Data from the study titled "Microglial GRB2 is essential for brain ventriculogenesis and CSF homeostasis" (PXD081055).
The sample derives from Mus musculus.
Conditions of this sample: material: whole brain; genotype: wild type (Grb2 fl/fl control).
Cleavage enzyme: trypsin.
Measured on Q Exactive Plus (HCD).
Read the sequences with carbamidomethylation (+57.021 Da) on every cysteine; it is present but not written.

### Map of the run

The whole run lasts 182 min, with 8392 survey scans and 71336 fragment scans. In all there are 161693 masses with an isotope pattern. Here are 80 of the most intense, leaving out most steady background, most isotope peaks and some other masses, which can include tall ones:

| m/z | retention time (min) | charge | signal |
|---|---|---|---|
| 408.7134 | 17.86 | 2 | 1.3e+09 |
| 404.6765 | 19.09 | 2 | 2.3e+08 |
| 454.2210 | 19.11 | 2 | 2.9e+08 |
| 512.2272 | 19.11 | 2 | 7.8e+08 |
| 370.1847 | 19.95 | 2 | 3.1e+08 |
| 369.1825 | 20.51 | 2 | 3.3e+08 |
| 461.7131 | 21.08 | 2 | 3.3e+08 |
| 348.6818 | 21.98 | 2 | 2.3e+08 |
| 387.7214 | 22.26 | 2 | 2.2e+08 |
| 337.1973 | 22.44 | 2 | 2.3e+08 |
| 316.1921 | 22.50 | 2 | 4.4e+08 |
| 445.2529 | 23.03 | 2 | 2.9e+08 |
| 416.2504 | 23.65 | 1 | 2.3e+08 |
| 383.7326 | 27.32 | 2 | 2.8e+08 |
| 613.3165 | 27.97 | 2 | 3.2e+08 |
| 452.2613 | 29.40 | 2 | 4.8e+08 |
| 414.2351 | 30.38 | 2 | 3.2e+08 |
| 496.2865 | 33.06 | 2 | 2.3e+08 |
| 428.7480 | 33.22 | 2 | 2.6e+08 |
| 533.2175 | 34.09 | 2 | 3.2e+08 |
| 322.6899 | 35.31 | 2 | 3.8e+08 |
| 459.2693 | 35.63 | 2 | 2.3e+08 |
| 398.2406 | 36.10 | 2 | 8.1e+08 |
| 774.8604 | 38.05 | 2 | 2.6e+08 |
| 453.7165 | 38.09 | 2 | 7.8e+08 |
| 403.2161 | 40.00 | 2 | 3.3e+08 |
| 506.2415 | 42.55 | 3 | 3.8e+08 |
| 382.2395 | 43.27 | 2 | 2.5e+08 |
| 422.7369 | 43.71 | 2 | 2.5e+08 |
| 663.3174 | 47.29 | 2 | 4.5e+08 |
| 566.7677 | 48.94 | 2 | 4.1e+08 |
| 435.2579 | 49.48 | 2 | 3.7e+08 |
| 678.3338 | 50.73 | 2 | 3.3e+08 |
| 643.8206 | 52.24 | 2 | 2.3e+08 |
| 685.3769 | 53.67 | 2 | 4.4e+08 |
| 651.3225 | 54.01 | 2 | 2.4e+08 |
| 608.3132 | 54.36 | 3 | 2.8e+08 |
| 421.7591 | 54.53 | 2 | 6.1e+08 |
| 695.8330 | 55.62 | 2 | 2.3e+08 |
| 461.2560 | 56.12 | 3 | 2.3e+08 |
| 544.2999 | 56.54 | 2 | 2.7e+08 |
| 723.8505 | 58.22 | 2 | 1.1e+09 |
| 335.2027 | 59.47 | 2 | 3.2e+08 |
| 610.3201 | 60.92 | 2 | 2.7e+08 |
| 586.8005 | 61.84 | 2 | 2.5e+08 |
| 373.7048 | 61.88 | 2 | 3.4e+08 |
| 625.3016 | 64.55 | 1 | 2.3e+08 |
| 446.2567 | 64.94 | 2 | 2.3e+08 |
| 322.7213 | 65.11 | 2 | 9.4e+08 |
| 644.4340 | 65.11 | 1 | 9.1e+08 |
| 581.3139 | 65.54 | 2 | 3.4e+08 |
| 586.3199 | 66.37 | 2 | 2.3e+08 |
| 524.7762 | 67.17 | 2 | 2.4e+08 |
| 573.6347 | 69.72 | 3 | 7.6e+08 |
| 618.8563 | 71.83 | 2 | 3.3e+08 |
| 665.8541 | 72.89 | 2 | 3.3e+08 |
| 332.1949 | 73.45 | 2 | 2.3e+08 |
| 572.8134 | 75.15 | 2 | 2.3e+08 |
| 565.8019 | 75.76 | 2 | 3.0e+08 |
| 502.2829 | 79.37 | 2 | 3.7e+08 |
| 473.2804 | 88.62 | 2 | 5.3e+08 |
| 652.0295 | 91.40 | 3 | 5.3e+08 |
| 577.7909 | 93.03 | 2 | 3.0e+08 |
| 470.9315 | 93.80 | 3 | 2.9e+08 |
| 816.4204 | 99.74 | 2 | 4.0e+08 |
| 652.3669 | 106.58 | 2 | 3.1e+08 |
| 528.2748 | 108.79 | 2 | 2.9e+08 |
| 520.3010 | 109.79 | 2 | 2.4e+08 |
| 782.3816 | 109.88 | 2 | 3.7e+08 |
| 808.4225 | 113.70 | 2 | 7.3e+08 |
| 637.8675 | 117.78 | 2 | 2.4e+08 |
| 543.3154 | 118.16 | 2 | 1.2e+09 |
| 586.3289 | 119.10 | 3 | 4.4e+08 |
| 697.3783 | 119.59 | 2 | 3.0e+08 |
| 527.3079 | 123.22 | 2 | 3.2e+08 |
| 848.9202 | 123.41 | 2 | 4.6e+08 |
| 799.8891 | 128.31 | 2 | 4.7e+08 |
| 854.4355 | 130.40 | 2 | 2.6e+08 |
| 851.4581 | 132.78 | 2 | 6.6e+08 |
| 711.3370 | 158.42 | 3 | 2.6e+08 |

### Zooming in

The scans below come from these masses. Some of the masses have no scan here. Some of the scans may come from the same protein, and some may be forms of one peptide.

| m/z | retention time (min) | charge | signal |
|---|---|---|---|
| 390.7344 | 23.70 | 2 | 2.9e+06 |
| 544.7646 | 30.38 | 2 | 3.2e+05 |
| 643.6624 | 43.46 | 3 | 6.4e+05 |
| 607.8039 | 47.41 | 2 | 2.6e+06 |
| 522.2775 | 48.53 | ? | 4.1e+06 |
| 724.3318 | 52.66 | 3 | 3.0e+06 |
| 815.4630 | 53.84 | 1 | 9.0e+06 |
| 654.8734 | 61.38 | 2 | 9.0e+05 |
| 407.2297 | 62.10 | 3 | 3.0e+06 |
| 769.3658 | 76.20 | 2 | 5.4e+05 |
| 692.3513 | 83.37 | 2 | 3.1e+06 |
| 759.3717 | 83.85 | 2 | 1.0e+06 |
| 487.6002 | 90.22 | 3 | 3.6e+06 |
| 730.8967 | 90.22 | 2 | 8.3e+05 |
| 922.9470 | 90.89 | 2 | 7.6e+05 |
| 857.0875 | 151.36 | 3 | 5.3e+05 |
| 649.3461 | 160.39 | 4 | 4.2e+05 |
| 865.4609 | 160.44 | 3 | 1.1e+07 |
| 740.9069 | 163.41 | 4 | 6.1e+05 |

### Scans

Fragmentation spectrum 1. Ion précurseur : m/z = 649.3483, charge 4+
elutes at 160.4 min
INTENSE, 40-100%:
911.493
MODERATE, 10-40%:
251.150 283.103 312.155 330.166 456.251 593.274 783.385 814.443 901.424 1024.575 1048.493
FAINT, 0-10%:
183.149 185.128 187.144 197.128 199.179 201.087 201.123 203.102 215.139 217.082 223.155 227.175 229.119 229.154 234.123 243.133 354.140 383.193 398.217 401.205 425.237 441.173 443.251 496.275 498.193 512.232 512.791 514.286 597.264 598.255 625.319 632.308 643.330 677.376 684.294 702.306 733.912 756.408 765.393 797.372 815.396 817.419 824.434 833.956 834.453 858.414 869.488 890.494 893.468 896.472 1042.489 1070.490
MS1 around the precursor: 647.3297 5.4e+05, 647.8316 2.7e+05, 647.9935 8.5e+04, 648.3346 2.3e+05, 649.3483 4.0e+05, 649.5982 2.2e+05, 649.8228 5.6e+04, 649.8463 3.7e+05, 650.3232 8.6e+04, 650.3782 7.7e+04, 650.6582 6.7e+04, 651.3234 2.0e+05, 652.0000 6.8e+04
Explained peaks: 814.44 = y(7)+, 911.49 = y(8)+, 456.25 = y(8)++, 1024.58 = y(9)+, 512.79 = y(9)++, 677.38 = y(12)++, 733.91 = y(13)++, 833.96 = y(15)++, 890.49 = y(16)++, 702.31 = b(8)+, 815.40 = b(9)+, 283.10 = b(3)-H2O+, 354.14 = b(4)-H2O+, 441.17 = b(5)-H2O+, 498.19 = b(6)-H2O+, 597.26 = b(7)-H2O+, 598.26 = b(7)-NH3+, 684.29 = b(8)-H2O+, 797.37 = b(9)-H2O+, 185.13 = internal AL, 187.14 = internal TI-CO, 197.13 = internal TI-H2O, 199.18 = internal LL-CO, 201.09 = internal EA, 201.12 = internal SL, 215.14 = internal TI, 217.08 = internal DT, 227.18 = internal LL, 229.12 = internal LD, 243.13 = internal LE, 312.16 = internal LDT-H2O, 330.17 = internal LDT, 401.21 = internal ALDT, 443.25 = internal SLLE, 834.45 = y(15)++ iso1
Interpretation: EGNASGVSLLEALDTILPPTRPTDK
Confidence in the match: very likely, 90%

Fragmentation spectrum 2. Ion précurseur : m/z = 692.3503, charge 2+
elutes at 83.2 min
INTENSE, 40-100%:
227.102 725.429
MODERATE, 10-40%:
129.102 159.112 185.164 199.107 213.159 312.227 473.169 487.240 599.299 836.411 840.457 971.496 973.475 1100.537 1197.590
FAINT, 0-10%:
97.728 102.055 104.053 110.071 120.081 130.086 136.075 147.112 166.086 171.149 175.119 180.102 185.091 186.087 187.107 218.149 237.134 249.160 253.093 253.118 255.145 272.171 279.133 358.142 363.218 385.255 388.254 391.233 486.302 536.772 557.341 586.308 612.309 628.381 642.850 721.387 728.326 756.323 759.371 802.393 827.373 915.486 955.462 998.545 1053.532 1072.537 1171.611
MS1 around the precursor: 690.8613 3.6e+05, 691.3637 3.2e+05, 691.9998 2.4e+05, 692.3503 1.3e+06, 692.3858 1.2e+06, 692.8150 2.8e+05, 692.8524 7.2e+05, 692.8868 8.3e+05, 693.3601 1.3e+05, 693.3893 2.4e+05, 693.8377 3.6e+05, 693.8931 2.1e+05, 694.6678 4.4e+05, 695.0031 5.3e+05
Explained peaks: 175.12 = y(1)+, 272.17 = y(2)+, 385.26 = y(3)+, 486.30 = y(4)+, 557.34 = y(5)+, 628.38 = y(6)+, 725.43 = y(7)+, 363.22 = y(7)++, 840.46 = y(8)+, 971.50 = y(9)+, 1100.54 = y(10)+, 1197.59 = y(11)+, 599.30 = y(11)++, 187.11 = b(2)+, 756.32 = b(7)+, 255.15 = y(2)-NH3+, 159.11 = a(2)+, 728.33 = a(7)+, 199.11 = internal PE-CO, 227.10 = internal PE, 358.14 = internal PEM, 473.17 = internal PEMD, 102.06 = Imm-E, 104.05 = Imm-M
Interpretation: SVPEMDPAATIPR
Confidence in the match: near certain, 99%
Probably mixed in: VLVVHDGFEGLAK/2 at m/z 692.39, with 147.11 = y(1)+, 213.16 = b(2)+, 218.15 = y(2)+, 312.23 = b(3)+, 388.25 = y(4)+, 721.39 = y(7)+, 836.41 = y(8)+, 973.48 = y(9)+, 1053.53 = b(10)+, 1072.54 = y(10)+, 1171.61 = y(11)+

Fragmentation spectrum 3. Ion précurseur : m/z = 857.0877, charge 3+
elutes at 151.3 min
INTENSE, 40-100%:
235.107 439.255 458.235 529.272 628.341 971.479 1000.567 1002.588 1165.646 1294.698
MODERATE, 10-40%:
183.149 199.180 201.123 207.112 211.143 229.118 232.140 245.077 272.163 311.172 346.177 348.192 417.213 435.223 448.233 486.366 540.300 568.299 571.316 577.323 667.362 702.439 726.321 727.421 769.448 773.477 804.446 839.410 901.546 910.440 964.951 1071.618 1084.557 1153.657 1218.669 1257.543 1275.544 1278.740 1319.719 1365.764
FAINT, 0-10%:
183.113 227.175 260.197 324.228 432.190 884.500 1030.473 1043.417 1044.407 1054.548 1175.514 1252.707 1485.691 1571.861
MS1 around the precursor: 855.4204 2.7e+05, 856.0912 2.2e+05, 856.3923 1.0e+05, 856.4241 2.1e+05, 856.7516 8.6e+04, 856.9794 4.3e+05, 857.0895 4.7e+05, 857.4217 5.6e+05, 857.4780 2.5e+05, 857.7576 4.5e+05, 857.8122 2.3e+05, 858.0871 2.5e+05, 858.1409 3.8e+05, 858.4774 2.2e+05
Explained peaks: 232.14 = y(2)+, 458.24 = y(4)+, 529.27 = y(5)+, 628.34 = y(6)+, 971.48 = y(9)+, 1084.56 = y(10)+, 1294.70 = y(12)+, 272.16 = b(3)+, 432.19 = b(4)+, 1275.54 = b(12)+, 1485.69 = b(14)+, 1043.42 = b(10)-H2O+, 1257.54 = b(12)-H2O+, 324.23 = internal PLL, 439.26 = internal PLLD, 568.30 = internal PLLDE, 667.36 = internal PLLDEV
Interpretation: TGLCSPEDNSLTPLLDEVVAPEGR
Confidence in the match: very likely, 90%

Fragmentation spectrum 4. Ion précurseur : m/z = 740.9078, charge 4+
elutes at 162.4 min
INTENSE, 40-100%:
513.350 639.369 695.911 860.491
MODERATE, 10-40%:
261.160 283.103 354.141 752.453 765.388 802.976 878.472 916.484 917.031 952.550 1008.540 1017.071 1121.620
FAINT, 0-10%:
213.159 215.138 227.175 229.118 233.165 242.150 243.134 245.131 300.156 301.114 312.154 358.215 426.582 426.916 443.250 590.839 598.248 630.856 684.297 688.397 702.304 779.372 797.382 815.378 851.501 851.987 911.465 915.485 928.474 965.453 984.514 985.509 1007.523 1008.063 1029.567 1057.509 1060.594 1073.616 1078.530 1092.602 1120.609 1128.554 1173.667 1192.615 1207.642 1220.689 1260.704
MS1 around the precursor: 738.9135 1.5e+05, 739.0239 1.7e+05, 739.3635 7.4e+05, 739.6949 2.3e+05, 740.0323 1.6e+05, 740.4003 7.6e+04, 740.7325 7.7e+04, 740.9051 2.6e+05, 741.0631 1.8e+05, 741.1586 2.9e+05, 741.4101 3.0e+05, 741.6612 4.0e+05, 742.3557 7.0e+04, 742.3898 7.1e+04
Relative to scan 1, the neutral mass is about 366.24 Da heavier. Shared peaks include that scan's b(8)+. Shifted by that mass, divided by the ion's charge: scan 1's y(8)++ to 639.37 (y(11)++ here), y(9)++ to 695.91 (y(12)++ here), y(12)++ to 860.49 (y(15)++ here), y(13)++ to 917.03 (y(16)++ here), y(15)++ to 1017.07 (y(18)++ here).
Explained peaks: 513.35 = y(4)+, 590.84 = y(10)++, 639.37 = y(11)++, 426.58 = y(11)+++, 695.91 = y(12)++, 752.45 = y(13)++, 802.98 = y(14)++, 860.49 = y(15)++, 917.03 = y(16)++, 952.55 = y(17)++, 1017.07 = y(18)++, 1073.62 = y(19)++, 1173.67 = y(21)++, 301.11 = b(3)+, 702.30 = b(8)+, 928.47 = b(10)+, 1057.51 = b(11)+, 1128.55 = b(12)+, 1260.70 = y(11)-NH3+, 630.86 = y(11)-NH3++, 1008.06 = y(18)-H2O++, 283.10 = b(3)-H2O+, 354.14 = b(4)-H2O+, 598.25 = b(7)-NH3+, 684.30 = b(8)-H2O+, 797.38 = b(9)-H2O+, 215.14 = internal TI, 227.18 = internal LL, 229.12 = internal LD, 243.13 = internal LE, 300.16 = internal ALD, 443.25 = internal SLLE
Interpretation: EGNASGVSLLEALDTILPPTRPTDKPLR
Confidence in the match: near certain, 99%

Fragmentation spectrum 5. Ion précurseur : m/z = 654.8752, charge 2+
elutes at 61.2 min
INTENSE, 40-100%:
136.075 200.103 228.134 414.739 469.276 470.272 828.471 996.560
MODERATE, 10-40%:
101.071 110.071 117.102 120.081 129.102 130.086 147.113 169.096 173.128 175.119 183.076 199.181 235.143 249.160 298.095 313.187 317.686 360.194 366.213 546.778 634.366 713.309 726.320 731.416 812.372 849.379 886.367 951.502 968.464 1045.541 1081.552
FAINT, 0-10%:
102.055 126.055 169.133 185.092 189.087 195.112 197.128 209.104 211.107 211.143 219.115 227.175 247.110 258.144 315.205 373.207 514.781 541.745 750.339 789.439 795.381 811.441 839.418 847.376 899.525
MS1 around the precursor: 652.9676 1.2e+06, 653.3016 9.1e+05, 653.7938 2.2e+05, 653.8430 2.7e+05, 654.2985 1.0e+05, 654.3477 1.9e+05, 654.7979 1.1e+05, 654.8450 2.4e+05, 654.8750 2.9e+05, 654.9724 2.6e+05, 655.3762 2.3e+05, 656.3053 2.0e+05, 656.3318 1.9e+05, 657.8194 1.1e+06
Explained peaks: 175.12 = y(1)+, 634.37 = y(6)+, 317.69 = y(6)++, 731.42 = y(7)+, 366.21 = y(7)++, 828.47 = y(8)+, 414.74 = y(8)++, 996.56 = y(10)+, 200.10 = b(2)+, 313.19 = b(3)+, 811.44 = y(8)-NH3+, 183.08 = b(2)-NH3+, 101.07 = Imm-Q
Interpretation: AQLPAPPPPAPPR
Confidence in the match: near certain, 99%

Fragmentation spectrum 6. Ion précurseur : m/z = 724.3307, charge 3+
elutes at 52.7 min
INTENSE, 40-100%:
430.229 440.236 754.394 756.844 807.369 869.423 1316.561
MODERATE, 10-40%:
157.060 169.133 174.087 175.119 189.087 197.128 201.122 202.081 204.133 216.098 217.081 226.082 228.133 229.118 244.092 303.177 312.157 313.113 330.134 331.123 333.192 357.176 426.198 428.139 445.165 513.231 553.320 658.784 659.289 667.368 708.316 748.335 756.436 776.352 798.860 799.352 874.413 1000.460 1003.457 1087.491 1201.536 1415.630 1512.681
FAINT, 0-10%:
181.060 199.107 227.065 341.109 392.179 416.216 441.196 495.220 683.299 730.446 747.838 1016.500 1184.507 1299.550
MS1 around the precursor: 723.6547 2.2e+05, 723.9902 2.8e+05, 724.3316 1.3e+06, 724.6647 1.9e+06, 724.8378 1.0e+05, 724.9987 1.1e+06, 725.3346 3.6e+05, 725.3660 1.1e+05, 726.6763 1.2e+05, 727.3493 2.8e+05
Explained peaks: 175.12 = y(1)+, 303.18 = y(2)+, 440.24 = y(3)+, 553.32 = y(4)+, 667.37 = y(5)+, 754.39 = y(6)+, 869.42 = y(7)+, 1000.46 = y(8)+, 1087.49 = y(9)+, 1201.54 = y(10)+, 1316.56 = y(11)+, 658.78 = y(11)++, 1415.63 = y(12)+, 708.32 = y(12)++, 1512.68 = y(13)+, 756.84 = y(13)++, 807.37 = y(14)++, 202.08 = b(2)+, 445.17 = b(4)+, 1184.51 = y(10)-NH3+, 747.84 = y(13)-H2O++, 748.34 = y(13)-NH3++, 798.86 = y(14)-NH3++, 313.11 = b(3)-NH3+, 428.14 = b(4)-NH3+, 174.09 = a(2)+, 169.13 = internal PV-CO, 197.13 = internal PV, 199.11 = internal TP, 201.12 = internal DI-CO, 216.10 = internal SQ, 228.13 = internal NI, 229.12 = internal DI, 244.09 = internal QD, 312.16 = internal PVD, 331.12 = internal SQD, 357.18 = internal QDI, 426.20 = internal PVDN, 513.23 = internal PVDNS, 659.29 = y(11)++ iso1
Interpretation: NSQDITPVDNSMDSNIHQR
Confidence in the match: near certain, 99%

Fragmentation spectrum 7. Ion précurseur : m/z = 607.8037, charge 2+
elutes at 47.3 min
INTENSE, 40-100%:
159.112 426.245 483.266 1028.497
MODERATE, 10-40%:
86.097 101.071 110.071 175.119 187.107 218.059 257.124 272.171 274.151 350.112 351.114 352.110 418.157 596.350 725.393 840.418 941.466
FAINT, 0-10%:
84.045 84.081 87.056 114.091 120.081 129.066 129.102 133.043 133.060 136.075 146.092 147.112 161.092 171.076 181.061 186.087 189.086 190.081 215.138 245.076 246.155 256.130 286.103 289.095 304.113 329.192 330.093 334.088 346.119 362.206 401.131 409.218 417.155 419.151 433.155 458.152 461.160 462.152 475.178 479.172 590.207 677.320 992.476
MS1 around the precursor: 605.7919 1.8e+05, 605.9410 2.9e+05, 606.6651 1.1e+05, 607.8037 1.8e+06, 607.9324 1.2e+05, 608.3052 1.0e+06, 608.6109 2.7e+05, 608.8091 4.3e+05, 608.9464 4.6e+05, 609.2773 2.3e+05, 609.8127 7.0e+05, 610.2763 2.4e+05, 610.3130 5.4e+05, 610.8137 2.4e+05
Explained peaks: 175.12 = y(1)+, 329.19 = y(3)+, 426.25 = y(4)+, 483.27 = y(5)+, 596.35 = y(6)+, 725.39 = y(7)+, 840.42 = y(8)+, 941.47 = y(9)+, 1028.50 = y(10)+, 187.11 = b(2)+, 409.22 = y(4)-NH3+, 256.13 = b(3)-H2O+, 159.11 = a(2)+, 161.09 = internal ST-CO, 171.08 = internal ST-H2O, 189.09 = internal ST, 245.08 = internal DE, 286.10 = internal STD-H2O, 304.11 = internal STD, 433.16 = internal STDE, 84.05 = Imm-E-H2O, 86.10 = Imm-L/I
Interpretation: SVSTDELGPPGR
Confidence in the match: near certain, 99%

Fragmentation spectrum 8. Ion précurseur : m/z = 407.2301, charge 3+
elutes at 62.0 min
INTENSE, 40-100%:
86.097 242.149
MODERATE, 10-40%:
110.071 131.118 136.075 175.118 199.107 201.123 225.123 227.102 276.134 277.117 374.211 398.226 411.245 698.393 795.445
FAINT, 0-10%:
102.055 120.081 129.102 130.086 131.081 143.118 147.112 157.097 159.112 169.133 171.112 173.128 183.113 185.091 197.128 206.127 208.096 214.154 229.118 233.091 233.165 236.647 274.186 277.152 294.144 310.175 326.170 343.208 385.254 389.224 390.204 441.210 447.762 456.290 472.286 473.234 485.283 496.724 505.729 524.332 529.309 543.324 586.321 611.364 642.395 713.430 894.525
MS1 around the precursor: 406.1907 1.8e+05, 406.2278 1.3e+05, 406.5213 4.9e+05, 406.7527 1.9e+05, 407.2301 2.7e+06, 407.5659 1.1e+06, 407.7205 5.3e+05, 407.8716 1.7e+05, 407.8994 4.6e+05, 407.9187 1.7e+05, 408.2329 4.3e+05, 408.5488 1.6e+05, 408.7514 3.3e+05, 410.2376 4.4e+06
Explained peaks: 175.12 = y(1)+, 274.19 = y(2)+, 411.25 = y(3)+, 206.13 = y(3)++, 524.33 = y(4)+, 611.36 = y(5)+, 698.39 = y(6)+, 795.45 = y(7)+, 398.23 = y(7)++, 447.76 = y(8)++, 374.21 = y(10)+++, 197.13 = b(2)+, 326.17 = b(3)+, 389.22 = y(7)-H2O++, 169.13 = a(2)+, 86.10 = Imm-L/I, 102.06 = Imm-E, 110.07 = Imm-H
Interpretation: VPEVPSSLHVR
Confidence in the match: near certain, 99%

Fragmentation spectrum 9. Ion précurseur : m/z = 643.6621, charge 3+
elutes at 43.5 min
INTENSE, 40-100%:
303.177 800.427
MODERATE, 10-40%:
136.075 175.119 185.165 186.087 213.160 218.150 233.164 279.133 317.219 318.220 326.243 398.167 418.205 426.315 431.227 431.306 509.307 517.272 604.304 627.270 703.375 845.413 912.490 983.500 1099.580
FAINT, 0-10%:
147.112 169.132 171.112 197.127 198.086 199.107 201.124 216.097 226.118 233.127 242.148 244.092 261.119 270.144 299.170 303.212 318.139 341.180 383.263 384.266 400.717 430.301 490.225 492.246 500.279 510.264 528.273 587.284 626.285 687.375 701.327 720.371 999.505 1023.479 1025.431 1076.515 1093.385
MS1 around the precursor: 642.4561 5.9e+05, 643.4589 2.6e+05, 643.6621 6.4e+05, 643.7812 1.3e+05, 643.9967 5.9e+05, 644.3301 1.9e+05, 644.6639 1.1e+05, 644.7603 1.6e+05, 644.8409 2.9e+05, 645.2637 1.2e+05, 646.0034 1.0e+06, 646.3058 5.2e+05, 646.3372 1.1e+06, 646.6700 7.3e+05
Explained peaks: 175.12 = y(1)+, 517.27 = y(5)+, 604.30 = y(6)+, 703.38 = y(7)+, 800.43 = y(8)+, 400.72 = y(8)++, 1099.58 = y(11)+, 720.37 = y(14)++, 261.12 = b(2)+, 490.23 = b(4)+, 587.28 = b(5)+, 233.13 = a(2)+, 341.18 = internal PDK, 136.08 = Imm-Y
Interpretation: YPTQPDKPTTPVSPSASR
Confidence in the match: near certain, 99%

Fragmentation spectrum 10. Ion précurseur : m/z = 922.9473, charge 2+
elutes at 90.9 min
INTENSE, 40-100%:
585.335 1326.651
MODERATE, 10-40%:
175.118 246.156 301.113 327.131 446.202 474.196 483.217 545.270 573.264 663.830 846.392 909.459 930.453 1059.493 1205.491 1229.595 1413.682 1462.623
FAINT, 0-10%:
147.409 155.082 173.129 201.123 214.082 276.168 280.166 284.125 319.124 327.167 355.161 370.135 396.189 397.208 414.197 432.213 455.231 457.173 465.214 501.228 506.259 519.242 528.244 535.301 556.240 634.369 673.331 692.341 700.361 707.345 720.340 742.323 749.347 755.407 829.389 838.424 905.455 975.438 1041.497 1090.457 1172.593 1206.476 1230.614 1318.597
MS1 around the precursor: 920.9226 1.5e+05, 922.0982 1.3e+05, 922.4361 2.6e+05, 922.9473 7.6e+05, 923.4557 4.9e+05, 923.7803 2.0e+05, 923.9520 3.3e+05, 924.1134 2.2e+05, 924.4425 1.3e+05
Explained peaks: 175.12 = y(1)+, 246.16 = y(2)+, 585.34 = y(5)+, 700.36 = y(6)+, 930.45 = y(8)+, 1059.49 = y(9)+, 1229.60 = y(11)+, 1326.65 = y(12)+, 663.83 = y(12)++, 1413.68 = y(13)+, 707.35 = y(13)++, 319.12 = b(4)+, 432.21 = b(5)+, 519.24 = b(6)+, 214.08 = b(3)-H2O+, 301.11 = b(4)-H2O+, 414.20 = b(5)-H2O+, 501.23 = b(6)-H2O+, 155.08 = internal PG, 173.13 = internal SL-CO, 201.12 = internal SL, 397.21 = internal PGLE
Interpretation: SSGSLSPGLETEDPLEAR
Confidence in the match: near certain, 99%

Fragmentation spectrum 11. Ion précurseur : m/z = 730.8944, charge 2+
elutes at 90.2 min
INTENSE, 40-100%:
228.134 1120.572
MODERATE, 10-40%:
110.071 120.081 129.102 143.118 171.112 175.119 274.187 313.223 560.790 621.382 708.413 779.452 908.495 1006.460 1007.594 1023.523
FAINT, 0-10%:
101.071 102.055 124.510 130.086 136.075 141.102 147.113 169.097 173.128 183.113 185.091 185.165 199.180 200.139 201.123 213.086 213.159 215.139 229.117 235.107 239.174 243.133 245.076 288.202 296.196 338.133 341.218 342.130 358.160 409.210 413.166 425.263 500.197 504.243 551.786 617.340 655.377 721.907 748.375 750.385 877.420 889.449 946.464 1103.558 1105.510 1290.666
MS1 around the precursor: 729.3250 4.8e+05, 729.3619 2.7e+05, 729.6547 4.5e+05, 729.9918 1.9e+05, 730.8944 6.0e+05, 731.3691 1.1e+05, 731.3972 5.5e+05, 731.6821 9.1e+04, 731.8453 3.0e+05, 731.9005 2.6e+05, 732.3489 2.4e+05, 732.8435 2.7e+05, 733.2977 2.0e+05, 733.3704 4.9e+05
Explained peaks: 175.12 = y(1)+, 288.20 = y(2)+, 425.26 = y(3)+, 621.38 = y(5)+, 708.41 = y(6)+, 779.45 = y(7)+, 908.50 = y(8)+, 1023.52 = y(9)+, 1120.57 = y(10)+, 560.79 = y(10)++, 1290.67 = y(12)+, 171.11 = b(2)+, 228.13 = b(3)+, 341.22 = b(4)+, 551.79 = y(10)-H2O++, 143.12 = a(2)+, 200.14 = a(3)+, 313.22 = a(4)+, 185.09 = internal SP, 213.09 = internal PD, 245.08 = internal DE, 342.13 = internal PDE, 413.17 = internal PDEA, 500.20 = internal PDEAS, 102.06 = Imm-E, 110.07 = Imm-H
Interpretation: GLGLPDEASPVHLR
Confidence in the match: near certain, 99%
Probably mixed in: IDEVEEMLTNNR/2 at m/z 731.85, with 229.12 = b(2)+, 358.16 = b(3)+, 617.34 = y(5)+, 748.38 = y(6)+, 877.42 = y(7)+, 1006.46 = y(8)+

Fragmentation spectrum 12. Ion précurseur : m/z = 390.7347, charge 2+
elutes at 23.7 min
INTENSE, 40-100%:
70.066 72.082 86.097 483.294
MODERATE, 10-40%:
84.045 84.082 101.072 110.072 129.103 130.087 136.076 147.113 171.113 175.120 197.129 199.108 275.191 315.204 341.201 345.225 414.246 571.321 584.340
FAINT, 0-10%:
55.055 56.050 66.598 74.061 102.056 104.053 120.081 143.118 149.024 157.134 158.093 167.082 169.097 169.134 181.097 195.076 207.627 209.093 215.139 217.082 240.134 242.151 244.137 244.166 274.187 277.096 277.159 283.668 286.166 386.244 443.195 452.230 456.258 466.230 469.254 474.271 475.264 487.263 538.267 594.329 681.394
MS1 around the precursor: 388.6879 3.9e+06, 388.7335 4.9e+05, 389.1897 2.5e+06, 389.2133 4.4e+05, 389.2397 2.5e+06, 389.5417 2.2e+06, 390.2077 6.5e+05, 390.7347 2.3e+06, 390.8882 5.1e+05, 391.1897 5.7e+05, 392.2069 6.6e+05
Explained peaks: 147.11 = y(1)+, 315.20 = y(3)+, 386.24 = y(4)+, 483.29 = y(5)+, 242.15 = y(5)++, 584.34 = y(6)+, 681.39 = y(7)+, 341.20 = y(7)++, 197.13 = b(2)+, 129.10 = y(1)-H2O+, 130.09 = y(1)-NH3+, 283.67 = y(6)-H2O++, 169.13 = a(2)+, 169.10 = internal PA, 171.11 = internal PT-CO, 181.10 = internal PT-H2O, 199.11 = internal PT, 240.13 = internal APA, 70.07 = Imm-P, 72.08 = Imm-V, 74.06 = Imm-T, 84.08 = Imm-K-NH3
Interpretation: VPTPAPAK
Confidence in the match: near certain, 99%

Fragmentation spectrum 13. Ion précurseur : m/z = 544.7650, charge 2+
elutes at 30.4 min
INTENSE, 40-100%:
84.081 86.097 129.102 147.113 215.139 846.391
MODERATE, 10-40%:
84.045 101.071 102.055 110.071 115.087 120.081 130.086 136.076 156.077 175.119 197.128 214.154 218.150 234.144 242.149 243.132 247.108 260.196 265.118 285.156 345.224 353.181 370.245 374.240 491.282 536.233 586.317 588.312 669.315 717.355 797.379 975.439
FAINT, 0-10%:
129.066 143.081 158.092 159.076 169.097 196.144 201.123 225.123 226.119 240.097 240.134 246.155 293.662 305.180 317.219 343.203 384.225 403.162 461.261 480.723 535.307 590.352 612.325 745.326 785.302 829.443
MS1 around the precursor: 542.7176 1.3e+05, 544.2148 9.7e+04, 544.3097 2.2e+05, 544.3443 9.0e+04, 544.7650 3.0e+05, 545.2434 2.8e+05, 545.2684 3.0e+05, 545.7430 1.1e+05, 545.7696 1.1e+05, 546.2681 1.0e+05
Explained peaks: 175.12 = y(1)+, 345.22 = y(3)+, 588.31 = y(5)+, 717.36 = y(6)+, 846.39 = y(7)+, 975.44 = y(8)+, 243.13 = b(2)+, 158.09 = y(1)-NH3+, 225.12 = b(2)-H2O+, 215.14 = a(2)+, 84.05 = Imm-E-H2O, 86.10 = Imm-L/I, 102.06 = Imm-E
Interpretation: LEEENEGLR
Confidence in the match: near certain, 99%

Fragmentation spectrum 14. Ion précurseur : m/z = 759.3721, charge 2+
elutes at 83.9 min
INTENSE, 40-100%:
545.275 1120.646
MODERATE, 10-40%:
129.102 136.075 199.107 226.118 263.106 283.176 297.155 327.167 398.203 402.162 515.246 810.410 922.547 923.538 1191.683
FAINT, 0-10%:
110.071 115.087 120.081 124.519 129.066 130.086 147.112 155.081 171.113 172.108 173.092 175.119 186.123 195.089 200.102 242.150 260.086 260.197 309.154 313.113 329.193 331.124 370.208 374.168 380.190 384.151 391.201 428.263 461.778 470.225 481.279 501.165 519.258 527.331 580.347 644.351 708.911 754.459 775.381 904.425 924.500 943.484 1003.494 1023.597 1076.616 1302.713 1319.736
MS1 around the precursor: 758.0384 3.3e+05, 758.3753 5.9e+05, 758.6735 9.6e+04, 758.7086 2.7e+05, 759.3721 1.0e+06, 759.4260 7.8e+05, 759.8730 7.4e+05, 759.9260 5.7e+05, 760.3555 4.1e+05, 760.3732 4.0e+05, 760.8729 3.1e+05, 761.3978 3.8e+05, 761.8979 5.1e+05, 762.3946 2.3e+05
Explained peaks: 263.11 = y(2)+, 391.20 = y(3)+, 545.28 = y(5)+, 775.38 = y(7)+, 904.43 = y(8)+, 1003.49 = y(9)+, 260.09 = b(3)+, 331.12 = b(4)+, 402.16 = b(5)+, 515.25 = b(6)+, 199.11 = y(2)-CH4SO+, 481.28 = y(5)-CH4SO+, 580.35 = y(6)-CH4SO+, 313.11 = b(4)-H2O+, 384.15 = b(5)-H2O+, 374.17 = a(5)+, 283.18 = internal PGK
Interpretation: SGDAAIVEMVPGKPM(+15.99)
Confidence in the match: near certain, 98%

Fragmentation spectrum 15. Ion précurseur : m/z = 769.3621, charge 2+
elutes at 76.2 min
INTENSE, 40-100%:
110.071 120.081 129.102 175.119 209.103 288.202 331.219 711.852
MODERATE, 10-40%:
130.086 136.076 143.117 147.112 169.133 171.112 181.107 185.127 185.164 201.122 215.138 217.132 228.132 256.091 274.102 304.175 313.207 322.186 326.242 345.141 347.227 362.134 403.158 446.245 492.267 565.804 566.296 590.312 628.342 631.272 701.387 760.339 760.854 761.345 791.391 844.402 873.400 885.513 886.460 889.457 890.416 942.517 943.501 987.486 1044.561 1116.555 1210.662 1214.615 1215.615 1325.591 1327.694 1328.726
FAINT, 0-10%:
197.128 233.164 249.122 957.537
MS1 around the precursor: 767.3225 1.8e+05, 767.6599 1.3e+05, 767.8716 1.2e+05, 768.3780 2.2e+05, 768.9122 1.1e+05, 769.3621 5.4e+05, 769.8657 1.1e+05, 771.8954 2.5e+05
Explained peaks: 175.12 = y(1)+, 331.22 = y(2)+, 446.25 = y(3)+, 711.85 = y(12)++, 274.10 = b(3)+, 890.42 = b(8)+, 313.21 = y(2)-H2O+, 256.09 = b(3)-H2O+, 403.16 = b(4)-H2O+, 631.27 = b(6)-NH3+, 873.40 = b(8)-NH3+, 760.85 = precursor-NH3++, 120.08 = Imm-F
Interpretation: DGTFLNLESDDRR
Confidence in the match: near certain, 99%

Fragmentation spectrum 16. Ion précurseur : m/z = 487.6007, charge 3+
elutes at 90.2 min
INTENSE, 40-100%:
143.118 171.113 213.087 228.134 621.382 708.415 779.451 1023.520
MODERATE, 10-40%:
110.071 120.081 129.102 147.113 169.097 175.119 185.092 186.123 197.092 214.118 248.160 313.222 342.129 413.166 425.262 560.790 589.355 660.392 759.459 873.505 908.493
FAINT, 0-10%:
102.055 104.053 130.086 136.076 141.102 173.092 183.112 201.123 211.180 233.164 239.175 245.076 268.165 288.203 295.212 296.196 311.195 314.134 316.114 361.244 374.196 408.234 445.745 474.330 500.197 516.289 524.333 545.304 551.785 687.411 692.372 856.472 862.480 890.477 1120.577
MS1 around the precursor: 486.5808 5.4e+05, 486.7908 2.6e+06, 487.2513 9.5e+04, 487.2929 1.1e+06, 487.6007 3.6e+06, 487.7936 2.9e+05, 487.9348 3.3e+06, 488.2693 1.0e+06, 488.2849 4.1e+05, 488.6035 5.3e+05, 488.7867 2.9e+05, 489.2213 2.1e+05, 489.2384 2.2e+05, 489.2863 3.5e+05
The same neutral mass as scan 11, at another charge and at about the same time. Shared peaks include scan 11's y(3)+, y(5)+, y(6)+, y(7)+, y(8)+, y(9)+, y(10)+ and y(10)++.
Explained peaks: 175.12 = y(1)+, 288.20 = y(2)+, 425.26 = y(3)+, 524.33 = y(4)+, 621.38 = y(5)+, 311.20 = y(5)++, 708.42 = y(6)+, 779.45 = y(7)+, 908.49 = y(8)+, 1023.52 = y(9)+, 1120.58 = y(10)+, 560.79 = y(10)++, 171.11 = b(2)+, 228.13 = b(3)+, 408.23 = y(3)-NH3+, 890.48 = y(8)-H2O+, 445.75 = y(8)-H2O++, 551.79 = y(10)-H2O++, 143.12 = a(2)+, 185.09 = internal SP, 213.09 = internal PD, 245.08 = internal DE, 268.17 = internal GLP, 316.11 = internal DEA, 342.13 = internal PDE, 413.17 = internal PDEA, 500.20 = internal PDEAS, 102.06 = Imm-E, 110.07 = Imm-H
Interpretation: GLGLPDEASPVHLR
Confidence in the match: near certain, 99%

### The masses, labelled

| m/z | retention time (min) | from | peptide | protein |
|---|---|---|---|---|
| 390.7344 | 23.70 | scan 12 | VPTPAPAK | Plppr3 |
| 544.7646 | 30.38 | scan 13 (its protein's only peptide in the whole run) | LEEENEGLR | Mtcl2 (rests on one peptide) |
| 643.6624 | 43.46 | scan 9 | YPTQPDKPTTPVSPSASR | Ppp1r12b |
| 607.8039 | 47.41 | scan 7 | SVSTDELGPPGR | Plppr3 |
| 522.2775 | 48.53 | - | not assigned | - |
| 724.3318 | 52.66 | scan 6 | NSQDITPVDNSMDSNIHQR | Neo1 |
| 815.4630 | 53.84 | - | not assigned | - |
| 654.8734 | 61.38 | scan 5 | AQLPAPPPPAPPR | Fam171a2 |
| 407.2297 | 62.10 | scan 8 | VPEVPSSLHVR | Neo1 |
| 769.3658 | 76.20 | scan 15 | DGTFLNLESDDRR | Neo1 |
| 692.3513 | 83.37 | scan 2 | SVPEMDPAATIPR | Tom1l2 |
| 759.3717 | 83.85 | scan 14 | SGDAAIVEMVPGKPM(+15.99) | Eef1a2 |
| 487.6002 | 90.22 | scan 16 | GLGLPDEASPVHLR | Plppr3 |
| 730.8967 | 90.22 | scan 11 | GLGLPDEASPVHLR | Plppr3 |
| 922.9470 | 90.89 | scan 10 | SSGSLSPGLETEDPLEAR | Tnks1bp1 |
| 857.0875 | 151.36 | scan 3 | TGLCSPEDNSLTPLLDEVVAPEGR | Fam171a2 |
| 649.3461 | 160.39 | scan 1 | EGNASGVSLLEALDTILPPTRPTDK | Eef1a2 |
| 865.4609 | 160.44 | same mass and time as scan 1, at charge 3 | EGNASGVSLLEALDTILPPTRPTDK | Eef1a2 |
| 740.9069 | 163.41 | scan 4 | EGNASGVSLLEALDTILPPTRPTDKPLR | Eef1a2 |

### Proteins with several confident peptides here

- Scans 1, 4 and 14: 3 peptides of Elongation factor 1-alpha 2 (Eef1a2, P62631). These scans cover residues 220-247 and 396-410 of its 463 residues.
- Scans 3 and 5: 2 peptides of Protein FAM171A2 (Fam171a2, A2A699). These scans cover residues 707-719 and 735-758 of its 822 residues.
- Scans 6, 8 and 15: 3 peptides of Neogenin (Neo1, P97798). These scans cover residues 100-112, 769-779 and 1224-1242 of its 1492 residues.
- Scans 7, 11, 12 and 16: 3 peptides of Phospholipid phosphatase-related protein type 3 (Plppr3, Q7TPB0). These scans cover residues 291-298, 318-329 and 418-431 of its 716 residues.